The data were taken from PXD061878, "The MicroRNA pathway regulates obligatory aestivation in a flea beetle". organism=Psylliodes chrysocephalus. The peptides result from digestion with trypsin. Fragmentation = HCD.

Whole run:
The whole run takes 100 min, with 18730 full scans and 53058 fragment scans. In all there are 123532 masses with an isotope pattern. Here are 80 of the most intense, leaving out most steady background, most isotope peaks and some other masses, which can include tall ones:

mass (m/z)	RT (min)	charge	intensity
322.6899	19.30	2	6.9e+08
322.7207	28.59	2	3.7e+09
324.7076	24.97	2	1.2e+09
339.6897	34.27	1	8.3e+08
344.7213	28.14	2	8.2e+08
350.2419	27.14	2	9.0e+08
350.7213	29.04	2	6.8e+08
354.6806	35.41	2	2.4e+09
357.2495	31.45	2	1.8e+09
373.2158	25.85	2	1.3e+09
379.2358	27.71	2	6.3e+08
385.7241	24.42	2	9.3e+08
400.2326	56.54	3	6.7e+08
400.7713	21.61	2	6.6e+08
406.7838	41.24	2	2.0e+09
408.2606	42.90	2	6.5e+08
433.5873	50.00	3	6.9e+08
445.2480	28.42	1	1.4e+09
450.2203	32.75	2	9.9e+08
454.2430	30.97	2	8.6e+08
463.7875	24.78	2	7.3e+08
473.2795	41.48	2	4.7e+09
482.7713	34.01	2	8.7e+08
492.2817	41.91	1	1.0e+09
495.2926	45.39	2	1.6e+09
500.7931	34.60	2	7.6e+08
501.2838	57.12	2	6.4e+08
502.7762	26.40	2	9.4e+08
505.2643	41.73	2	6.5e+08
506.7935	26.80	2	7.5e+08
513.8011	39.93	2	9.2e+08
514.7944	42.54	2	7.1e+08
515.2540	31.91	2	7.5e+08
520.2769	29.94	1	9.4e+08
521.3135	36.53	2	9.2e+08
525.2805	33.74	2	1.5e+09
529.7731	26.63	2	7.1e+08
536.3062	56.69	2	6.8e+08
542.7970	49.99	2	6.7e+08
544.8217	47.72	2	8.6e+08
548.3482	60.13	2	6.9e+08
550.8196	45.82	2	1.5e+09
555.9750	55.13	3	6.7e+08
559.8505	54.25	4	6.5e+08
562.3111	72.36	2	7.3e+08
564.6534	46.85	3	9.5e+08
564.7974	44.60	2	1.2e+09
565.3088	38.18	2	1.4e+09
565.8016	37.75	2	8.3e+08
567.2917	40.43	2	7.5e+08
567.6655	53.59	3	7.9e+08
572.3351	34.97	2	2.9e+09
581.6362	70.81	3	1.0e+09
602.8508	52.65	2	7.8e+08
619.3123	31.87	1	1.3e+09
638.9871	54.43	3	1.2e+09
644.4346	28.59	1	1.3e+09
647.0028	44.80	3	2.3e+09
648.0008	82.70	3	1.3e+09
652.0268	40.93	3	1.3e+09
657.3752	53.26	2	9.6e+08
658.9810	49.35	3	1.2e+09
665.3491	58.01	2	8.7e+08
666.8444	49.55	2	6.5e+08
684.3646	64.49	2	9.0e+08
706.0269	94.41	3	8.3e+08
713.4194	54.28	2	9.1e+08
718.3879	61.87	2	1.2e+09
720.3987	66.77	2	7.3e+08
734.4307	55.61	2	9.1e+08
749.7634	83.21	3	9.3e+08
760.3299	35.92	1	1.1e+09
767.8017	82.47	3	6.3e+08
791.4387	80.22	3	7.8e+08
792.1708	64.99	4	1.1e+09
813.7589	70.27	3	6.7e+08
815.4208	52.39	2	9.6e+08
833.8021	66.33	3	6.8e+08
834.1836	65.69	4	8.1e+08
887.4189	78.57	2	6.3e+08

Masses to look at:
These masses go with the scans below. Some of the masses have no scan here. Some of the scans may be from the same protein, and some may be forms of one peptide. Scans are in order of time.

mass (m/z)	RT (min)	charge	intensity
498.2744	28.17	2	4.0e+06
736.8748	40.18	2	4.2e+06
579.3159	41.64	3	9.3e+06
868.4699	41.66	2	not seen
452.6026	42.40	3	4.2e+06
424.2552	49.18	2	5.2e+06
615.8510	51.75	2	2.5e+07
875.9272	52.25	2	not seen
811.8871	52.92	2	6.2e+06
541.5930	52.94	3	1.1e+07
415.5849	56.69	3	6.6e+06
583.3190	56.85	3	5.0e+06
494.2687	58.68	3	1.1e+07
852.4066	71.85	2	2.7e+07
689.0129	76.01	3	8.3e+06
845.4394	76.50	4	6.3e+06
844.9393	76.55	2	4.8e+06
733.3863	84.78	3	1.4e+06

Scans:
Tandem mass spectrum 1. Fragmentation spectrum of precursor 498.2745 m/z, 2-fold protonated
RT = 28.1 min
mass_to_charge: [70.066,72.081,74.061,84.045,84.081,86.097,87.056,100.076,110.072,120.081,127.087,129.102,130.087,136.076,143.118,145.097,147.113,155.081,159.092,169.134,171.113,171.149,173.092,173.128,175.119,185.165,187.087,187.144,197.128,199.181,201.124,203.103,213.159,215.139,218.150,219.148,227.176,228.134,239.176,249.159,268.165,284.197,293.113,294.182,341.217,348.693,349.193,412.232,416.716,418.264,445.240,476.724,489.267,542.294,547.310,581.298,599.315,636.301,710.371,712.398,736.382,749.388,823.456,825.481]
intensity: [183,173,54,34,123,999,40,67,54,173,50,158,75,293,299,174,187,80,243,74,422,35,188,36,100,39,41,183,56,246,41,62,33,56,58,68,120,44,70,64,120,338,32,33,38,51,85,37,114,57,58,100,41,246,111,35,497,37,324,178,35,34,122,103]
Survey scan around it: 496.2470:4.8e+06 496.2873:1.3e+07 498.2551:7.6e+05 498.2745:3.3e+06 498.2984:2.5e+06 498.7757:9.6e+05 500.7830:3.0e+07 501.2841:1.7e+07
Annotated peaks: y1+ +K 147.113, y2+ +A 218.150, y4+ +SL 418.264, y5+ +E 547.310, y6+ +Y 710.371, y7+ +I 823.456, y7++ 412.232, b2+ +AT 173.092, y1-H2O+ 129.102, y1-NH3+ 130.087, y2-NH3+ 201.124, b2-H2O+ 155.081, b3-H2O+ 268.165, a2+ 145.097, precursor-H2O++ 489.267, T immonium 74.061, E-H2O immonium 84.045, K-NH3 immonium 84.081, L/I immonium 86.097, Y immonium 136.076
Top candidate: ATIYESLAK - 0.99
Likely interfering peptide: AVLLGPPGSGK (2+), giving b2+ 171.113, b3+ 284.197, y5+ 445.240, y6+ 542.294, y7+ 599.315, y8+ 712.398, y9+ 825.481

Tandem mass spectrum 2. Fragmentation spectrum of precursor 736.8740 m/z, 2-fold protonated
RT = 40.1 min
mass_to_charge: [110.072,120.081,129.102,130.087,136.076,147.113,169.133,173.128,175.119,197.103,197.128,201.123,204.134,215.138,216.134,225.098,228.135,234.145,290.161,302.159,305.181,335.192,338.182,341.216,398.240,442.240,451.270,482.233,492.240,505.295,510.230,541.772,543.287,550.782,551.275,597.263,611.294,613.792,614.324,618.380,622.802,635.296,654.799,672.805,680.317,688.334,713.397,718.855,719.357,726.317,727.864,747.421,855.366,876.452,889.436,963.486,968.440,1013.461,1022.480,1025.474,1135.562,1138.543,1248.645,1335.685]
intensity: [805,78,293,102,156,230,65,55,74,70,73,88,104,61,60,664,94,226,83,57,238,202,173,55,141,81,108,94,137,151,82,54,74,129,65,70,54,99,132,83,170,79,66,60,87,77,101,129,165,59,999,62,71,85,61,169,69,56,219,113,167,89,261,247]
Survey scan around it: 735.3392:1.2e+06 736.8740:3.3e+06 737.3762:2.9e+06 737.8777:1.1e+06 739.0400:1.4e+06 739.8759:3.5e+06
Annotated peaks: y1+ +K 147.113, y2+ +S 234.145, y3+ +T 335.192, y5+ +GL 505.295, y6+ +L 618.380, y7+ +E 747.421, y9+ +C[Carbamidomethyl]D 1022.480, y10+ +L 1135.562, y11+ +L 1248.645, y12+ +S 1335.685, b2+ +HS 225.098, b3+ +L 338.182, b4+ +L 451.270, b5+ +C[Carbamidomethyl] 611.294, b6+ +D 726.317, b7+ +E 855.366, b8+ +L 968.440, b9+ +G 1025.474, b10+ +L 1138.543, y1-H2O+ 129.102, y1-NH3+ 130.087, y2-H2O+ 216.134, a2+ 197.103, precursor-H2O++ 727.864, int. SL-CO 173.128, int. LT-H2O 197.128, int. SL 201.123, int. LT 215.138, H immonium 110.072
Top candidate: HSLLC[Carbamidomethyl]DELGLTSK - 0.99

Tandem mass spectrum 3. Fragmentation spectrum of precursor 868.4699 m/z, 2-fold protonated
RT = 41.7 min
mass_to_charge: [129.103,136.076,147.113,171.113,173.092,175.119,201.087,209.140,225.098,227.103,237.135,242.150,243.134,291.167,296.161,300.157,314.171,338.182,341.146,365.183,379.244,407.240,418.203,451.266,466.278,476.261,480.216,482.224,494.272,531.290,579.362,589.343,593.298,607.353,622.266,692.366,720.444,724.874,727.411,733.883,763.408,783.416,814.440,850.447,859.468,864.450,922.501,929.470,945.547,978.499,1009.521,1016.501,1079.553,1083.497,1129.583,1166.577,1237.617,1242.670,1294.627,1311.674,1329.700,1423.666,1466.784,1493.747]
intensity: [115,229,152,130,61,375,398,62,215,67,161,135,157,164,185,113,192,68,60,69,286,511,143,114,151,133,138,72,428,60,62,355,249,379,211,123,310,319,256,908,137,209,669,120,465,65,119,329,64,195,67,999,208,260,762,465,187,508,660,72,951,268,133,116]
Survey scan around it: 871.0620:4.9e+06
Annotated peaks: y1+ +R 175.119, y3+ +QD 418.203, y4+ +L 531.290, y6+ +PV 727.411, y7+ +S 814.440, y8+ +D 929.470, y9+ +S 1016.501, y10+ +L 1129.583, y11+ +L 1242.670, y12+ +S 1329.700, y13++ +H 733.883, y14++ +V 783.416, b2+ +VA 171.113, b4+ +VH 407.240, b5+ +S 494.272, b6+ +L 607.353, b7+ +L 720.444, b9+ +SD 922.501, y13-H2O++ 724.874, b5-H2O+ 476.261, b6-H2O+ 589.343, a4+ 379.244, a5+ 466.278, a6+ 579.362, precursor-H2O++ 859.468, int. VH-CO 209.140, int. HS 225.098, int. VH 237.135, int. LQ 242.150, int. HSL 338.182, int. HSLL 451.266
Top candidate: VAVHSLLSDSPVLQDR - 0.99
Likely interfering peptide: EALEGASTNTAVLDSMK (2+), giving y1+ 147.113, b2+ 201.087, b3+ 314.171, y3+ 365.183, y5+ 593.298, y6+ 692.366, y8+ 864.450, y9+ 978.499, y11+ 1166.577, y12+ 1237.617, y13+ 1294.627, y14+ 1423.666

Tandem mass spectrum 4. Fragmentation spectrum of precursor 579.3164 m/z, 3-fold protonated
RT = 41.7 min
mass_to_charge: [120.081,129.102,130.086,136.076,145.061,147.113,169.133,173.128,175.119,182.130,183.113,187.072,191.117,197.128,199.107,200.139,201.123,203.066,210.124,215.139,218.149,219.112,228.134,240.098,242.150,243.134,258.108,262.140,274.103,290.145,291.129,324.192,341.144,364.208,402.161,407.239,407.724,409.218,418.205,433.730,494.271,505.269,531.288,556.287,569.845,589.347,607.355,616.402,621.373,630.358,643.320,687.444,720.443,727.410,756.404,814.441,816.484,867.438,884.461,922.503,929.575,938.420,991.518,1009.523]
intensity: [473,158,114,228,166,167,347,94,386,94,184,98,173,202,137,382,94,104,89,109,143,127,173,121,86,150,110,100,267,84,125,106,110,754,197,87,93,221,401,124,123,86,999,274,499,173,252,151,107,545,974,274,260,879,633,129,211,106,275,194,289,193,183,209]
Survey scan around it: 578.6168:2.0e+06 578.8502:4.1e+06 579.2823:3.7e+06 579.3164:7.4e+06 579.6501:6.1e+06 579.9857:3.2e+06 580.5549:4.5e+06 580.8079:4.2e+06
The same neutral mass as scan 3, in a different charge state and at about the same time. Recurring here: that scan's b6+, b7+, b9+, y1+, y3+, y4+, y6+ and y7+.
Annotated peaks: y1+ +R 175.119, y2+ +D 290.145, y3+ +Q 418.205, y4+ +L 531.288, y5+ +V 630.358, y6+ +P 727.410, y6++ 364.208, y7+ +S 814.441, y7++ 407.724, b4+ 407.239, b5+ +S 494.271, b6+ +L 607.355, b7+ +L 720.443, b9+ +SD 922.503, b10+ +S 1009.523, b10++ 505.269, y10-H2O++ 556.287, b6-H2O+ 589.347, b10-H2O+ 991.518
Top candidate: VAVHSLLSDSPVLQDR - 0.99
Likely interfering peptide: SGEQLSFSFR (2+), giving b2+ 145.061, b3+ 274.103, b4+ 402.161, y3+ 409.218, y5+ 643.320, y6+ 756.404, y7+ 884.461

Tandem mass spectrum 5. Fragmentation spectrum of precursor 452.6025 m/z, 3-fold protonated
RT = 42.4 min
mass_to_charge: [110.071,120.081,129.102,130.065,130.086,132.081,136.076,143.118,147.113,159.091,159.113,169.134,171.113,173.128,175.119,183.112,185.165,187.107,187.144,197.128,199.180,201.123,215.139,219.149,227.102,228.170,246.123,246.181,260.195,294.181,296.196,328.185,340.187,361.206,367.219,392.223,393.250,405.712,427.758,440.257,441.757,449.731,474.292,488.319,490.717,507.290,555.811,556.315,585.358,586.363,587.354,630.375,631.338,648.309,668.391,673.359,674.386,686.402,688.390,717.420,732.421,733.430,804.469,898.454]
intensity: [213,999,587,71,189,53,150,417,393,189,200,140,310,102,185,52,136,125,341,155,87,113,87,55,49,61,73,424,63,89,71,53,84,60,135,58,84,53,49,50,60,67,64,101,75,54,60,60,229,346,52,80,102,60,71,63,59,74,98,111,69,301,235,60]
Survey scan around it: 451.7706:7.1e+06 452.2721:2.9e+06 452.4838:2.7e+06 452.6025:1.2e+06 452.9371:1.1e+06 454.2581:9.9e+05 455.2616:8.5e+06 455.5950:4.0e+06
Annotated peaks: y1+ +K 147.113, y2+ +V 246.181, y3+ +D 361.206, y4+ +I 474.292, y6+ +DV 688.390, b3+ +PPV 294.181, b4+ +V 393.250, b7++ +FKD 392.223, b8++ +V 441.757, b10++ +ID 555.811, y1-H2O+ 129.102, y1-NH3+ 130.086, y2-H2O+ 228.170, int. PVV 296.196, int. DVI 328.185, F immonium 120.081, b10++ isotope 556.315
Top candidate: PPVVFKDVIDVK - 0.99

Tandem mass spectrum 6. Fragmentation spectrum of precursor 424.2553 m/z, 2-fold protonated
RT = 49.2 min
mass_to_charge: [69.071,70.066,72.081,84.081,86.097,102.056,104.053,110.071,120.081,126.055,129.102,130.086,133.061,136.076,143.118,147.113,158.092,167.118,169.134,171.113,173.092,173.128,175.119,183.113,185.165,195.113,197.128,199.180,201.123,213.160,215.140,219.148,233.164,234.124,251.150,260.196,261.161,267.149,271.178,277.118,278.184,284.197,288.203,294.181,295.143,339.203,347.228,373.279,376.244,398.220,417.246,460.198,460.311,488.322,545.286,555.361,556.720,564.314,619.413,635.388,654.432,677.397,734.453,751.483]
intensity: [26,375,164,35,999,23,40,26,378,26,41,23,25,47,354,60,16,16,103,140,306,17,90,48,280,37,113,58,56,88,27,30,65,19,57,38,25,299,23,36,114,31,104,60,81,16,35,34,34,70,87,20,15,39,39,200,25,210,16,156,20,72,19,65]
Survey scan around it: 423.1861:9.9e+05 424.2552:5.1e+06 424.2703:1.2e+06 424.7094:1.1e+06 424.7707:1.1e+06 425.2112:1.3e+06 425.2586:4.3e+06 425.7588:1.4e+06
Annotated peaks: y1+ +R 175.119, y2+ +I 288.203, y3+ +E 417.246, y4+ +F 564.314, y5+ +I 677.397, y5++ 339.203, b2+ +GL 171.113, b3+ +I 284.197, y1-NH3+ 158.092, y2-NH3+ 271.178, a2+ 143.118, int. IF-CO 233.164, int. IF 261.161, int. FE 277.118, L/I immonium 86.097, E immonium 102.056, F immonium 120.081
Top candidate: GLIFEIR - 0.98

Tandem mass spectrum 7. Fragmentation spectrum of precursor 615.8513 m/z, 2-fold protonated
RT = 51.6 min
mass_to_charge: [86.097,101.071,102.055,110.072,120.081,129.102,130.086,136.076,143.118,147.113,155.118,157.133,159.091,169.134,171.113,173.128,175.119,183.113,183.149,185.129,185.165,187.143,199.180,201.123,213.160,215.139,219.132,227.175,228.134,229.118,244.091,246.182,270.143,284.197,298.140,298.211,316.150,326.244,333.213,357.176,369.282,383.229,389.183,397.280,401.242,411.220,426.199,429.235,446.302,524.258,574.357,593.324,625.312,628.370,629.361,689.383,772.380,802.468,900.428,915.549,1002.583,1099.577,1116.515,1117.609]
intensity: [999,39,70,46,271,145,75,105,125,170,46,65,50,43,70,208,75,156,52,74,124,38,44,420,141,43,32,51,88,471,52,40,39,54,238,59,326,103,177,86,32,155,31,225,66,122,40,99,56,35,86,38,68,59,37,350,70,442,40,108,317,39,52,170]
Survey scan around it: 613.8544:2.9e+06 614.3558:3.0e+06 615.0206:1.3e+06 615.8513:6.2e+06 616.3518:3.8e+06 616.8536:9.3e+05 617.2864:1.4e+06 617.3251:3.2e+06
Annotated peaks: y1+ +K 147.113, y2+ +V 246.182, y3+ +S 333.213, y4+ +I 446.302, y5+ +Q 574.357, y6+ +D 689.383, y7+ +I 802.468, y8+ +L 915.549, y9+ +S 1002.583, y10+ +D 1117.609, b2+ +ID 229.118, b3+ +S 316.150, b4+ +L 429.235, y1-H2O+ 129.102, y1-NH3+ 130.086, b3-H2O+ 298.140, b4-H2O+ 411.220, a2+ 201.123, a4+ 401.242, int. LI-CO 199.180, int. LI 227.175, int. DQ 244.091, int. IDQ 357.176, L/I immonium 86.097, Q immonium 101.071
Top candidate: IDSLIDQISVK - 0.99

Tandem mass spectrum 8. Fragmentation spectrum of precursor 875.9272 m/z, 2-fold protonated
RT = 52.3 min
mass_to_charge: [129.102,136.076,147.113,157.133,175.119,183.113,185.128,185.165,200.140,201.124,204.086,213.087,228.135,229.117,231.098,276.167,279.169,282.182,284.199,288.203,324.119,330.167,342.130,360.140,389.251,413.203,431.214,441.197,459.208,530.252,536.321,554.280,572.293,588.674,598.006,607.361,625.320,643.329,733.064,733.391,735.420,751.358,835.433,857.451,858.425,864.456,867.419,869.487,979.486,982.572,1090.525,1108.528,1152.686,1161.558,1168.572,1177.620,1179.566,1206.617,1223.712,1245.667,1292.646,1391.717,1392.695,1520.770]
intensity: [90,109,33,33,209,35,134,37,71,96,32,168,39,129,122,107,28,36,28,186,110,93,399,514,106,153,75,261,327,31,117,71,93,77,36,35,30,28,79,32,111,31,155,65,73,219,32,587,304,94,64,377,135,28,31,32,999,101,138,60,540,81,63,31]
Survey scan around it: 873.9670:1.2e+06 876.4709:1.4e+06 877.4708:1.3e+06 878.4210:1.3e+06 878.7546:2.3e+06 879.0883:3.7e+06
Annotated peaks: y1+ +R 175.119, y2+ +T 276.167, y3+ +L 389.251, y4+ +F 536.321, y5+ +A 607.361, y6+ +Q 735.420, y7+ +E 864.456, y8+ +D 979.486, y9+ +E 1108.528, y10+ +A 1179.566, y11+ +I 1292.646, y12+ +V 1391.717, y13+ +E 1520.770, b2+ +ET 231.098, b3+ +E 360.140, b4+ +V 459.208, b5+ +I 572.293, b6+ +A 643.329, y9-H2O+ 1090.525, y10-H2O+ 1161.558, b2-H2O+ 213.087, b3-H2O+ 342.130, b4-H2O+ 441.197, b5-H2O+ 554.280, b6-H2O+ 625.320, a4+ 431.214, precursor-NH3++ 867.419, int. IA-CO 157.133, int. IA 185.128, int. EV-CO 201.124, int. EV 229.117, int. VIA 284.199, int. TEV 330.167
Top candidate: ETEVIAEDEQAFLTR - 0.99

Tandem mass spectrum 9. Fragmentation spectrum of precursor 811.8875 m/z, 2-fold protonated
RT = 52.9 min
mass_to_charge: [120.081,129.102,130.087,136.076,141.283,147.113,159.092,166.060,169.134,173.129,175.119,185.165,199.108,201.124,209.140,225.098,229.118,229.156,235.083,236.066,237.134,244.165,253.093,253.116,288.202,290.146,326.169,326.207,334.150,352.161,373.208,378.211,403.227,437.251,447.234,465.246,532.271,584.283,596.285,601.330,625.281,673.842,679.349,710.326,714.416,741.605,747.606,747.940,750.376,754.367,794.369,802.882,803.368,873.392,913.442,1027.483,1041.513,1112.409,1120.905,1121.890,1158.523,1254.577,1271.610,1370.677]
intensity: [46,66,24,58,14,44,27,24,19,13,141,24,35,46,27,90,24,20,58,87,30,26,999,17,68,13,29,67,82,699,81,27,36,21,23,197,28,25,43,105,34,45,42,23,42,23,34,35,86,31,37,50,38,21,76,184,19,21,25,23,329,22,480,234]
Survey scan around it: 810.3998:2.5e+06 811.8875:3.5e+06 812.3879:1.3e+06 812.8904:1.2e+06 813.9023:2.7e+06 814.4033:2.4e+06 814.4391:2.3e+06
Annotated peaks: y1+ +R 175.119, y2+ +D 290.146, y3+ +I 403.227, y4+ +E 532.271, y6+ +AF 750.376, y7+ +Y 913.442, y8+ +N 1027.483, y9+ +M 1158.523, y10+ +L 1271.610, y11+ +V 1370.677, y12++ +H 754.367, b2+ +DH 253.093, b3+ +V 352.161, b4+ +L 465.246, b5+ +M 596.285, b6+ +N 710.326, b7+ +Y 873.392, y10-NH3+ 1254.577, b2-H2O+ 235.083, b3-H2O+ 334.150, b4-H2O+ 447.234, a2+ 225.098, a4+ 437.251, precursor-H2O++ 802.882, precursor-NH3++ 803.368, int. ID-CO 201.124, int. HV-CO 209.140, int. ID 229.118, int. HV 237.134, F immonium 120.081, Y immonium 136.076
Top candidate: DHVLMNYAFEIDR - 0.99

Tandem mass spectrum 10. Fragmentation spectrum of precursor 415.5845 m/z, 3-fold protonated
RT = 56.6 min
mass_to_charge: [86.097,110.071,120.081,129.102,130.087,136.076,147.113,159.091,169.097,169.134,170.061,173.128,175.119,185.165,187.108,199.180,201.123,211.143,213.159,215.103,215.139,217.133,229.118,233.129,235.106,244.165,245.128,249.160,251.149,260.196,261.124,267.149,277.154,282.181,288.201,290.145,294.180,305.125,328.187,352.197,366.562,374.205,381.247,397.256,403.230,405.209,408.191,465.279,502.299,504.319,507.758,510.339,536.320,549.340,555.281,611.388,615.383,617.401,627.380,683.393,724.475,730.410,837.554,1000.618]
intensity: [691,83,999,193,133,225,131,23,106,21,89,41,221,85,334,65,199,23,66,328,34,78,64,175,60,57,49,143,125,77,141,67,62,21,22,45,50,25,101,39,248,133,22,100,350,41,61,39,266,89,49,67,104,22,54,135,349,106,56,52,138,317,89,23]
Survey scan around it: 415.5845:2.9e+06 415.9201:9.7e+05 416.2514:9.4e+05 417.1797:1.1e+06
Annotated peaks: y1+ +K 147.113, y2+ +L 260.196, y3+ +H 397.256, y4+ +L 510.339, y5+ +T 611.388, y6+ +L 724.475, y7+ +L 837.554, y8+ +Y 1000.618, y9++ +P 549.340, y9+++ 366.562, b2+ +FP 245.128, b3+ +Y 408.191, y1-H2O+ 129.102, y1-NH3+ 130.087, a2+ 217.133, int. TLH 352.197, int. PYL 374.205, int. LTLH 465.279, L/I immonium 86.097, H immonium 110.071, F immonium 120.081, Y immonium 136.076
Top candidate: FPYLLTLHLK - 0.99

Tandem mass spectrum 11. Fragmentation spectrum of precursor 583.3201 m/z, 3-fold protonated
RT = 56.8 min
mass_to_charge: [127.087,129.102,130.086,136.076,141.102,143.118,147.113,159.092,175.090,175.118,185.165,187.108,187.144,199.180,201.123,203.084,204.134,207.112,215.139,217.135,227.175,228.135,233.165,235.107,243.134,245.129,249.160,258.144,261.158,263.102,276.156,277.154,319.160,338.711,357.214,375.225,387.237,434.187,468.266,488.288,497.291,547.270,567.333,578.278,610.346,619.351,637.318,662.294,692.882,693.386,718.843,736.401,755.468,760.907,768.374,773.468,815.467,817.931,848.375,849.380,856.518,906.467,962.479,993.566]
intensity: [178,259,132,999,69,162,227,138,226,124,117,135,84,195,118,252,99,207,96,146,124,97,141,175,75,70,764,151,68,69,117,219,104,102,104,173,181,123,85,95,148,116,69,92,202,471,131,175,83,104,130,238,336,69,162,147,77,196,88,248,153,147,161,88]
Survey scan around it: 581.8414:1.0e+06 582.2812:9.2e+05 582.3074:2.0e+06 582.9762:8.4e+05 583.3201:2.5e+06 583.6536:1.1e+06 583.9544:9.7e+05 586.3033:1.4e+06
Annotated peaks: y1+ +K 147.113, y2+ +E 276.156, y3+ +V 375.225, y7+ 755.468, y8+ +T 856.518, y9+ +H 993.566, y9++ 497.291, y11++ +PF 619.351, y12++ +F 692.882, y13++ +S 736.401, y14++ +Y 817.931, b2+ +IY 277.154, y1-H2O+ 129.102, y1-NH3+ 130.086, y2-H2O+ 258.144, y3-H2O+ 357.214, y9-H2O++ 488.288, y11-H2O++ 610.346, a2+ 249.160, int. SF-CO 207.112, int. FP-CO 217.135, int. SF 235.107, int. FP 245.129, Y immonium 136.076, y12++ isotope 693.386
Top candidate: IYSFPFHTPALVVEK - 0.99

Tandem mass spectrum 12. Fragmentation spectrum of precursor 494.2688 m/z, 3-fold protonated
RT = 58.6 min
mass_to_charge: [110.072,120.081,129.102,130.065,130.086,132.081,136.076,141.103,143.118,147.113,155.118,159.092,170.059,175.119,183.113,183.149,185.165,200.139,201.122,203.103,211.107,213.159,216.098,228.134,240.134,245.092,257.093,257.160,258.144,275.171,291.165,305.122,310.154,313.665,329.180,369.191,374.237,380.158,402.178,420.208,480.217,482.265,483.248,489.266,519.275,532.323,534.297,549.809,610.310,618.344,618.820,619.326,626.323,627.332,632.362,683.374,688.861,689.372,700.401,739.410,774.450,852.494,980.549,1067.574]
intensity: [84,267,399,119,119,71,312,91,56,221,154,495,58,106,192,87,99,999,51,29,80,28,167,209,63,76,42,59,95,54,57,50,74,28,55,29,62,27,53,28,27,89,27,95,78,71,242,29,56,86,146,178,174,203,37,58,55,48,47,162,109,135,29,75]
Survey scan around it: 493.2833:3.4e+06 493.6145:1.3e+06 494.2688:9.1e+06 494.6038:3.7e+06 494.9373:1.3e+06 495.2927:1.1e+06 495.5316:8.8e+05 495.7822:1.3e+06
Annotated peaks: y1+ +K 147.113, y2+ +Q 275.171, y3+ +V 374.237, y4+ +D 489.266, y5+ +H 626.323, y5++ 313.665, y6+ +L 739.410, y7+ +I 852.494, y8+ +Q 980.549, y9+ +S 1067.574, y9++ 534.297, y10++ +W 627.332, b2+ +NL 228.134, y1-H2O+ 129.102, y1-NH3+ 130.086, y2-H2O+ 257.160, y2-NH3+ 258.144, y8-NH3++ 482.265, y10-NH3++ 618.820, b2-NH3+ 211.107, a2+ 200.139, int. SQ 216.098, int. SQI 329.180, int. WSQ 402.178, int. HDVQ 480.217, H immonium 110.072, W immonium 159.092, y10-NH3++ isotope 619.326
Top candidate: NLWSQILHDVQK - 0.99

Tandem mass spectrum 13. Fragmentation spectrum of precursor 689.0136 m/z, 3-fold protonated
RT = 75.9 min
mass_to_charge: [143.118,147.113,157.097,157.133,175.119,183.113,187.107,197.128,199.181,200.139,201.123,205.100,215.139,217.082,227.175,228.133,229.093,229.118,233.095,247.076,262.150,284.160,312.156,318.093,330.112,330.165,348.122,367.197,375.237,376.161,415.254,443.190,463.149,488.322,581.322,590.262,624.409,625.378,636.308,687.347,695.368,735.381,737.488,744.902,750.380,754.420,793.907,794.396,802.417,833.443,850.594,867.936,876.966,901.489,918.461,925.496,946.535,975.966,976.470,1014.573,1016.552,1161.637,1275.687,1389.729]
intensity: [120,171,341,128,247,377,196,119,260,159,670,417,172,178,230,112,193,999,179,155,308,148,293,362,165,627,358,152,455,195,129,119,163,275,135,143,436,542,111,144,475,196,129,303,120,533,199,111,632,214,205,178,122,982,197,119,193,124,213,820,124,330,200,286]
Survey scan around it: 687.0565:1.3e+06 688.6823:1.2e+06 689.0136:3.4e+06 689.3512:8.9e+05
Annotated peaks: y1+ +R 175.119, y2+ +S 262.150, y3+ +I 375.237, y4+ +I 488.322, y5+ +H 625.378, y6+ +E 754.420, y7+ +F 901.489, y8+ +L 1014.573, y9+ +F 1161.637, y9++ 581.322, y10+ +N 1275.687, y11+ +N 1389.729, y11++ 695.368, y12++ +V 744.902, y13++ +D 802.417, y14++ +M 867.936, y15++ +T 918.461, y16++ +D 975.966, b2+ +LD 229.118, b3+ +T 330.165, y13-NH3++ 793.907, b3-H2O+ 312.156, a2+ 201.123, int. II-CO 199.181, int. TM-CO 205.100, int. DT 217.082, int. II 227.175, int. NN 229.093, int. TM 233.095, int. MD 247.076, int. DTM-H2O 330.112, int. DTM 348.122, int. NNF 376.161, int. DVNN 443.190, int. DTMD 463.149, y16++ isotope 976.470
Top candidate: LDTMDVNNFLFEHIISR selected as M+1 - 0.99

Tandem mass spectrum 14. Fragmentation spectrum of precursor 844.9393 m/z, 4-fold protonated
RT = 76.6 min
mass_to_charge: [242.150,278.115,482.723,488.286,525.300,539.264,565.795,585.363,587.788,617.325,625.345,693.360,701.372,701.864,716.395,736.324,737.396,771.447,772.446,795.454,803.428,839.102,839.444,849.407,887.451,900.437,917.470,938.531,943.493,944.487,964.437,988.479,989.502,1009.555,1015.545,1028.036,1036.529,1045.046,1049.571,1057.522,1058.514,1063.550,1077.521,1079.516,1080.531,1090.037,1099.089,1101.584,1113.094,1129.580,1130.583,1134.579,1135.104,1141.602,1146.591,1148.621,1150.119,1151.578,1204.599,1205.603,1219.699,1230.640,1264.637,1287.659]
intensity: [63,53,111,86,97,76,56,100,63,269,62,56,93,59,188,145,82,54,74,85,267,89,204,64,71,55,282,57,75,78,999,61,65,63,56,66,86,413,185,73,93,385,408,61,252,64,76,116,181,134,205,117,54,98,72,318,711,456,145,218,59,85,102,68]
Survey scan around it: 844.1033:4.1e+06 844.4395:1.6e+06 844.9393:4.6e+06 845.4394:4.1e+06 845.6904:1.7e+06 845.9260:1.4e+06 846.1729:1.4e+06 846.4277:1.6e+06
Annotated peaks: y4+ 488.286, y5+ +E 617.325, y6+ +V 716.395, y7+ +S 803.428, y8+ +N 917.470, y9+ +Y 1080.531, y10+ +A 1151.578, y19++ 1045.046, y20++ +L 1101.584, y21++ +P 1150.119, b6+ 736.324, b7+ +L 849.407, b8+ +D 964.437, b8++ 482.723, b9+ +I 1077.521, b9++ 539.264, b10++ +P 587.788, b11+ +L 1287.659, b18++ 1028.036, b19++ +A 1063.550, b20++ +V 1113.094, b21++ +A 1148.621, b24+++ +YNS 887.451, y8-NH3+ 900.437, y19-NH3++ 1036.529, y21-NH3++ 1141.602, int. AVA 242.150, int. YN 278.115
Top candidate: SREDTFLDIPLPVRPFGNAVAYNSVEEALR selected as M+1 - 0.99

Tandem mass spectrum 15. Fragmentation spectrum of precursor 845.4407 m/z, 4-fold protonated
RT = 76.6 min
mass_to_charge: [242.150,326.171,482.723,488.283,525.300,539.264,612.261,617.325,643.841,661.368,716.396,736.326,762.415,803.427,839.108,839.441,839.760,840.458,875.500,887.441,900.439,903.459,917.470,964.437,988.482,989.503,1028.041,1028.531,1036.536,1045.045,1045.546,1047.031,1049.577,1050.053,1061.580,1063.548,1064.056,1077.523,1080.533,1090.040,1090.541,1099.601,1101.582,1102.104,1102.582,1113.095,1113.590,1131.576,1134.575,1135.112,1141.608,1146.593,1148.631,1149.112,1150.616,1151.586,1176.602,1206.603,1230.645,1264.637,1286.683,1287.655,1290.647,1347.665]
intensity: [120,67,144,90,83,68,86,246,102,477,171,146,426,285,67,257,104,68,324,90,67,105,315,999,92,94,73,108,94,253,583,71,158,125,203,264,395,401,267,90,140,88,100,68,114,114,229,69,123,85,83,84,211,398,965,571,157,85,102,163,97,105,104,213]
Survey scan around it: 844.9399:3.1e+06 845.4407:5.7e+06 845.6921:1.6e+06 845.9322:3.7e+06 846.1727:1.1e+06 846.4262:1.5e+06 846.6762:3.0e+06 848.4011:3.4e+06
Annotated peaks: y4+ 488.283, y5+ +E 617.325, y6+ +V 716.396, y7+ +S 803.427, y8+ +N 917.470, y9+ +Y 1080.533, y19++ 1045.546, y21++ +PL 1150.616, b6+ 736.326, b8+ +LD 964.437, b8++ 482.723, b9+ +I 1077.523, b9++ 539.264, b11+ +PL 1287.655, b18++ 1028.531, b19++ +A 1064.056, b20++ +V 1113.590, b21++ +A 1149.112, b22++ +Y 1230.645, y8-NH3+ 900.439, y19-H2O++ 1036.536, y21-H2O++ 1141.608, int. AVA 242.150, int. DIP 326.171
Top candidate: SREDTFLDIPLPVRPFGN[Deamidated]AVAYNSVEEALR selected as M+2 - 0.55; else SREDTFLDIPLPVRPFGNAVAYNSVEEALR selected as M+3 - 0.35
The extra dalton could be deamidation or an isotope peak.

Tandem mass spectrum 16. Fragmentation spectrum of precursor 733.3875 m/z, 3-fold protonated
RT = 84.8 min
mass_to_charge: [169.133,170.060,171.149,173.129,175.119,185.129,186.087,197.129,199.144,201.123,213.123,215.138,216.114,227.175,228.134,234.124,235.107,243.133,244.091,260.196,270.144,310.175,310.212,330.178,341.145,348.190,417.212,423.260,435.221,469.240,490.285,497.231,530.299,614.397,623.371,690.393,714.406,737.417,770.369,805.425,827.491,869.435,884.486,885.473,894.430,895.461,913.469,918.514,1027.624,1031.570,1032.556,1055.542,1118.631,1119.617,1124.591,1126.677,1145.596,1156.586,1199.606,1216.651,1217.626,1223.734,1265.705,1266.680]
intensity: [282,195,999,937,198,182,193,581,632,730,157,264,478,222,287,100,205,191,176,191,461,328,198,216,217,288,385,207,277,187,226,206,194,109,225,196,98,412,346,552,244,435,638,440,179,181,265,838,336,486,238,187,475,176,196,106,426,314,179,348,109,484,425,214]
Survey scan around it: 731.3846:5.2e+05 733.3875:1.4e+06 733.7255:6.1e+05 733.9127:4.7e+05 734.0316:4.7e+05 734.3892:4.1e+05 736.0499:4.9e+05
Annotated peaks: y2+ +YK 310.175, y3+ +L 423.260, y5+ +SL 623.371, y6+ +N 737.417, y7+ +F 884.486, y9+ +NF 1145.596, y17++ 913.469, b2+ +VV 199.144, b9+ 770.369, b10+ +V 869.435, y10-NH3+ 1199.606, a2+ 171.149, int. GGE 244.091, int. PGGE 341.145, int. PGGEGV 497.231
Top candidate: VVSSPGGEGVLANFFNSLLYK - 0.99

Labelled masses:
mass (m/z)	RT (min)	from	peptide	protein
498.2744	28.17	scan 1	ATIYESLAK	RING-type domain-containing protein (A0A9P0D5L6)
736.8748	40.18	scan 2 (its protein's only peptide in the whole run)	HSLLC[Carbamidomethyl]DELGLTSK	Uncharacterized protein (A0A9P0GMM2) (rests on one peptide)
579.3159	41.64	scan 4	VAVHSLLSDSPVLQDR	PPPDE domain-containing protein (A0A9P0GHG8)
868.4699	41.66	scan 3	VAVHSLLSDSPVLQDR	PPPDE domain-containing protein (A0A9P0GHG8)
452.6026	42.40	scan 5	PPVVFKDVIDVK	PPPDE domain-containing protein (A0A9P0GHG8)
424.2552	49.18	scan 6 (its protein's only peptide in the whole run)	GLIFEIR	PX domain-containing protein (A0A9P0CZ32) (rests on one peptide)
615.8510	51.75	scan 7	IDSLIDQISVK	PPPDE domain-containing protein (A0A9P0GHG8)
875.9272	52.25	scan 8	ETEVIAEDEQAFLTR	Dynein light intermediate chain (A0A9P0CMZ5)
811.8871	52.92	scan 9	DHVLMNYAFEIDR	PPPDE domain-containing protein (A0A9P0GHG8)
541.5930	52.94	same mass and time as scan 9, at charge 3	DHVLMNYAFEIDR	PPPDE domain-containing protein (A0A9P0GHG8)
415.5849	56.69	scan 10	FPYLLTLHLK	Ubiquitin carboxyl-terminal hydrolase 47 (A0A9P0G1X7)
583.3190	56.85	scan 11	IYSFPFHTPALVVEK	Dynein light intermediate chain (A0A9P0CMZ5)
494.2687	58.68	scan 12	NLWSQILHDVQK	Dynein light intermediate chain (A0A9P0CMZ5)
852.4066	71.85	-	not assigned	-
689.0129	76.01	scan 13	LDTMDVNNFLFEHIISR selected as M+1	Ubiquitin carboxyl-terminal hydrolase 47 (A0A9P0G1X7)
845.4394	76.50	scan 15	SREDTFLDIPLPVRPFGN[Deamidated]AVAYNSVEEALR selected as M+2 (uncertain)	Ubiquitin carboxyl-terminal hydrolase 47 (A0A9P0G1X7)
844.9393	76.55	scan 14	SREDTFLDIPLPVRPFGNAVAYNSVEEALR selected as M+1	Ubiquitin carboxyl-terminal hydrolase 47 (A0A9P0G1X7)
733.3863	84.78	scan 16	VVSSPGGEGVLANFFNSLLYK	Dynein light intermediate chain (A0A9P0CMZ5)

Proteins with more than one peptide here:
- Scans 3, 4, 5, 7 and 9: 4 peptides of PPPDE domain-containing protein (PSYICH_LOCUS9879, A0A9P0GHG8). These scans cover residues 266-277, 363-375, 423-438 and 519-529 of its 531 residues.
- Scans 8, 11, 12 and 16: 4 peptides of Dynein light intermediate chain (PSYICH_LOCUS3341, A0A9P0CMZ5). These scans cover residues 21-32, 280-294, 341-355 and 394-414 of its 486 residues.
- Scans 10, 13, 14 and 15: 3 peptides of Ubiquitin carboxyl-terminal hydrolase 47 (PSYICH_LOCUS417, A0A9P0G1X7). These scans cover residues 295-324, 358-367 and 1051-1067 of its 1295 residues.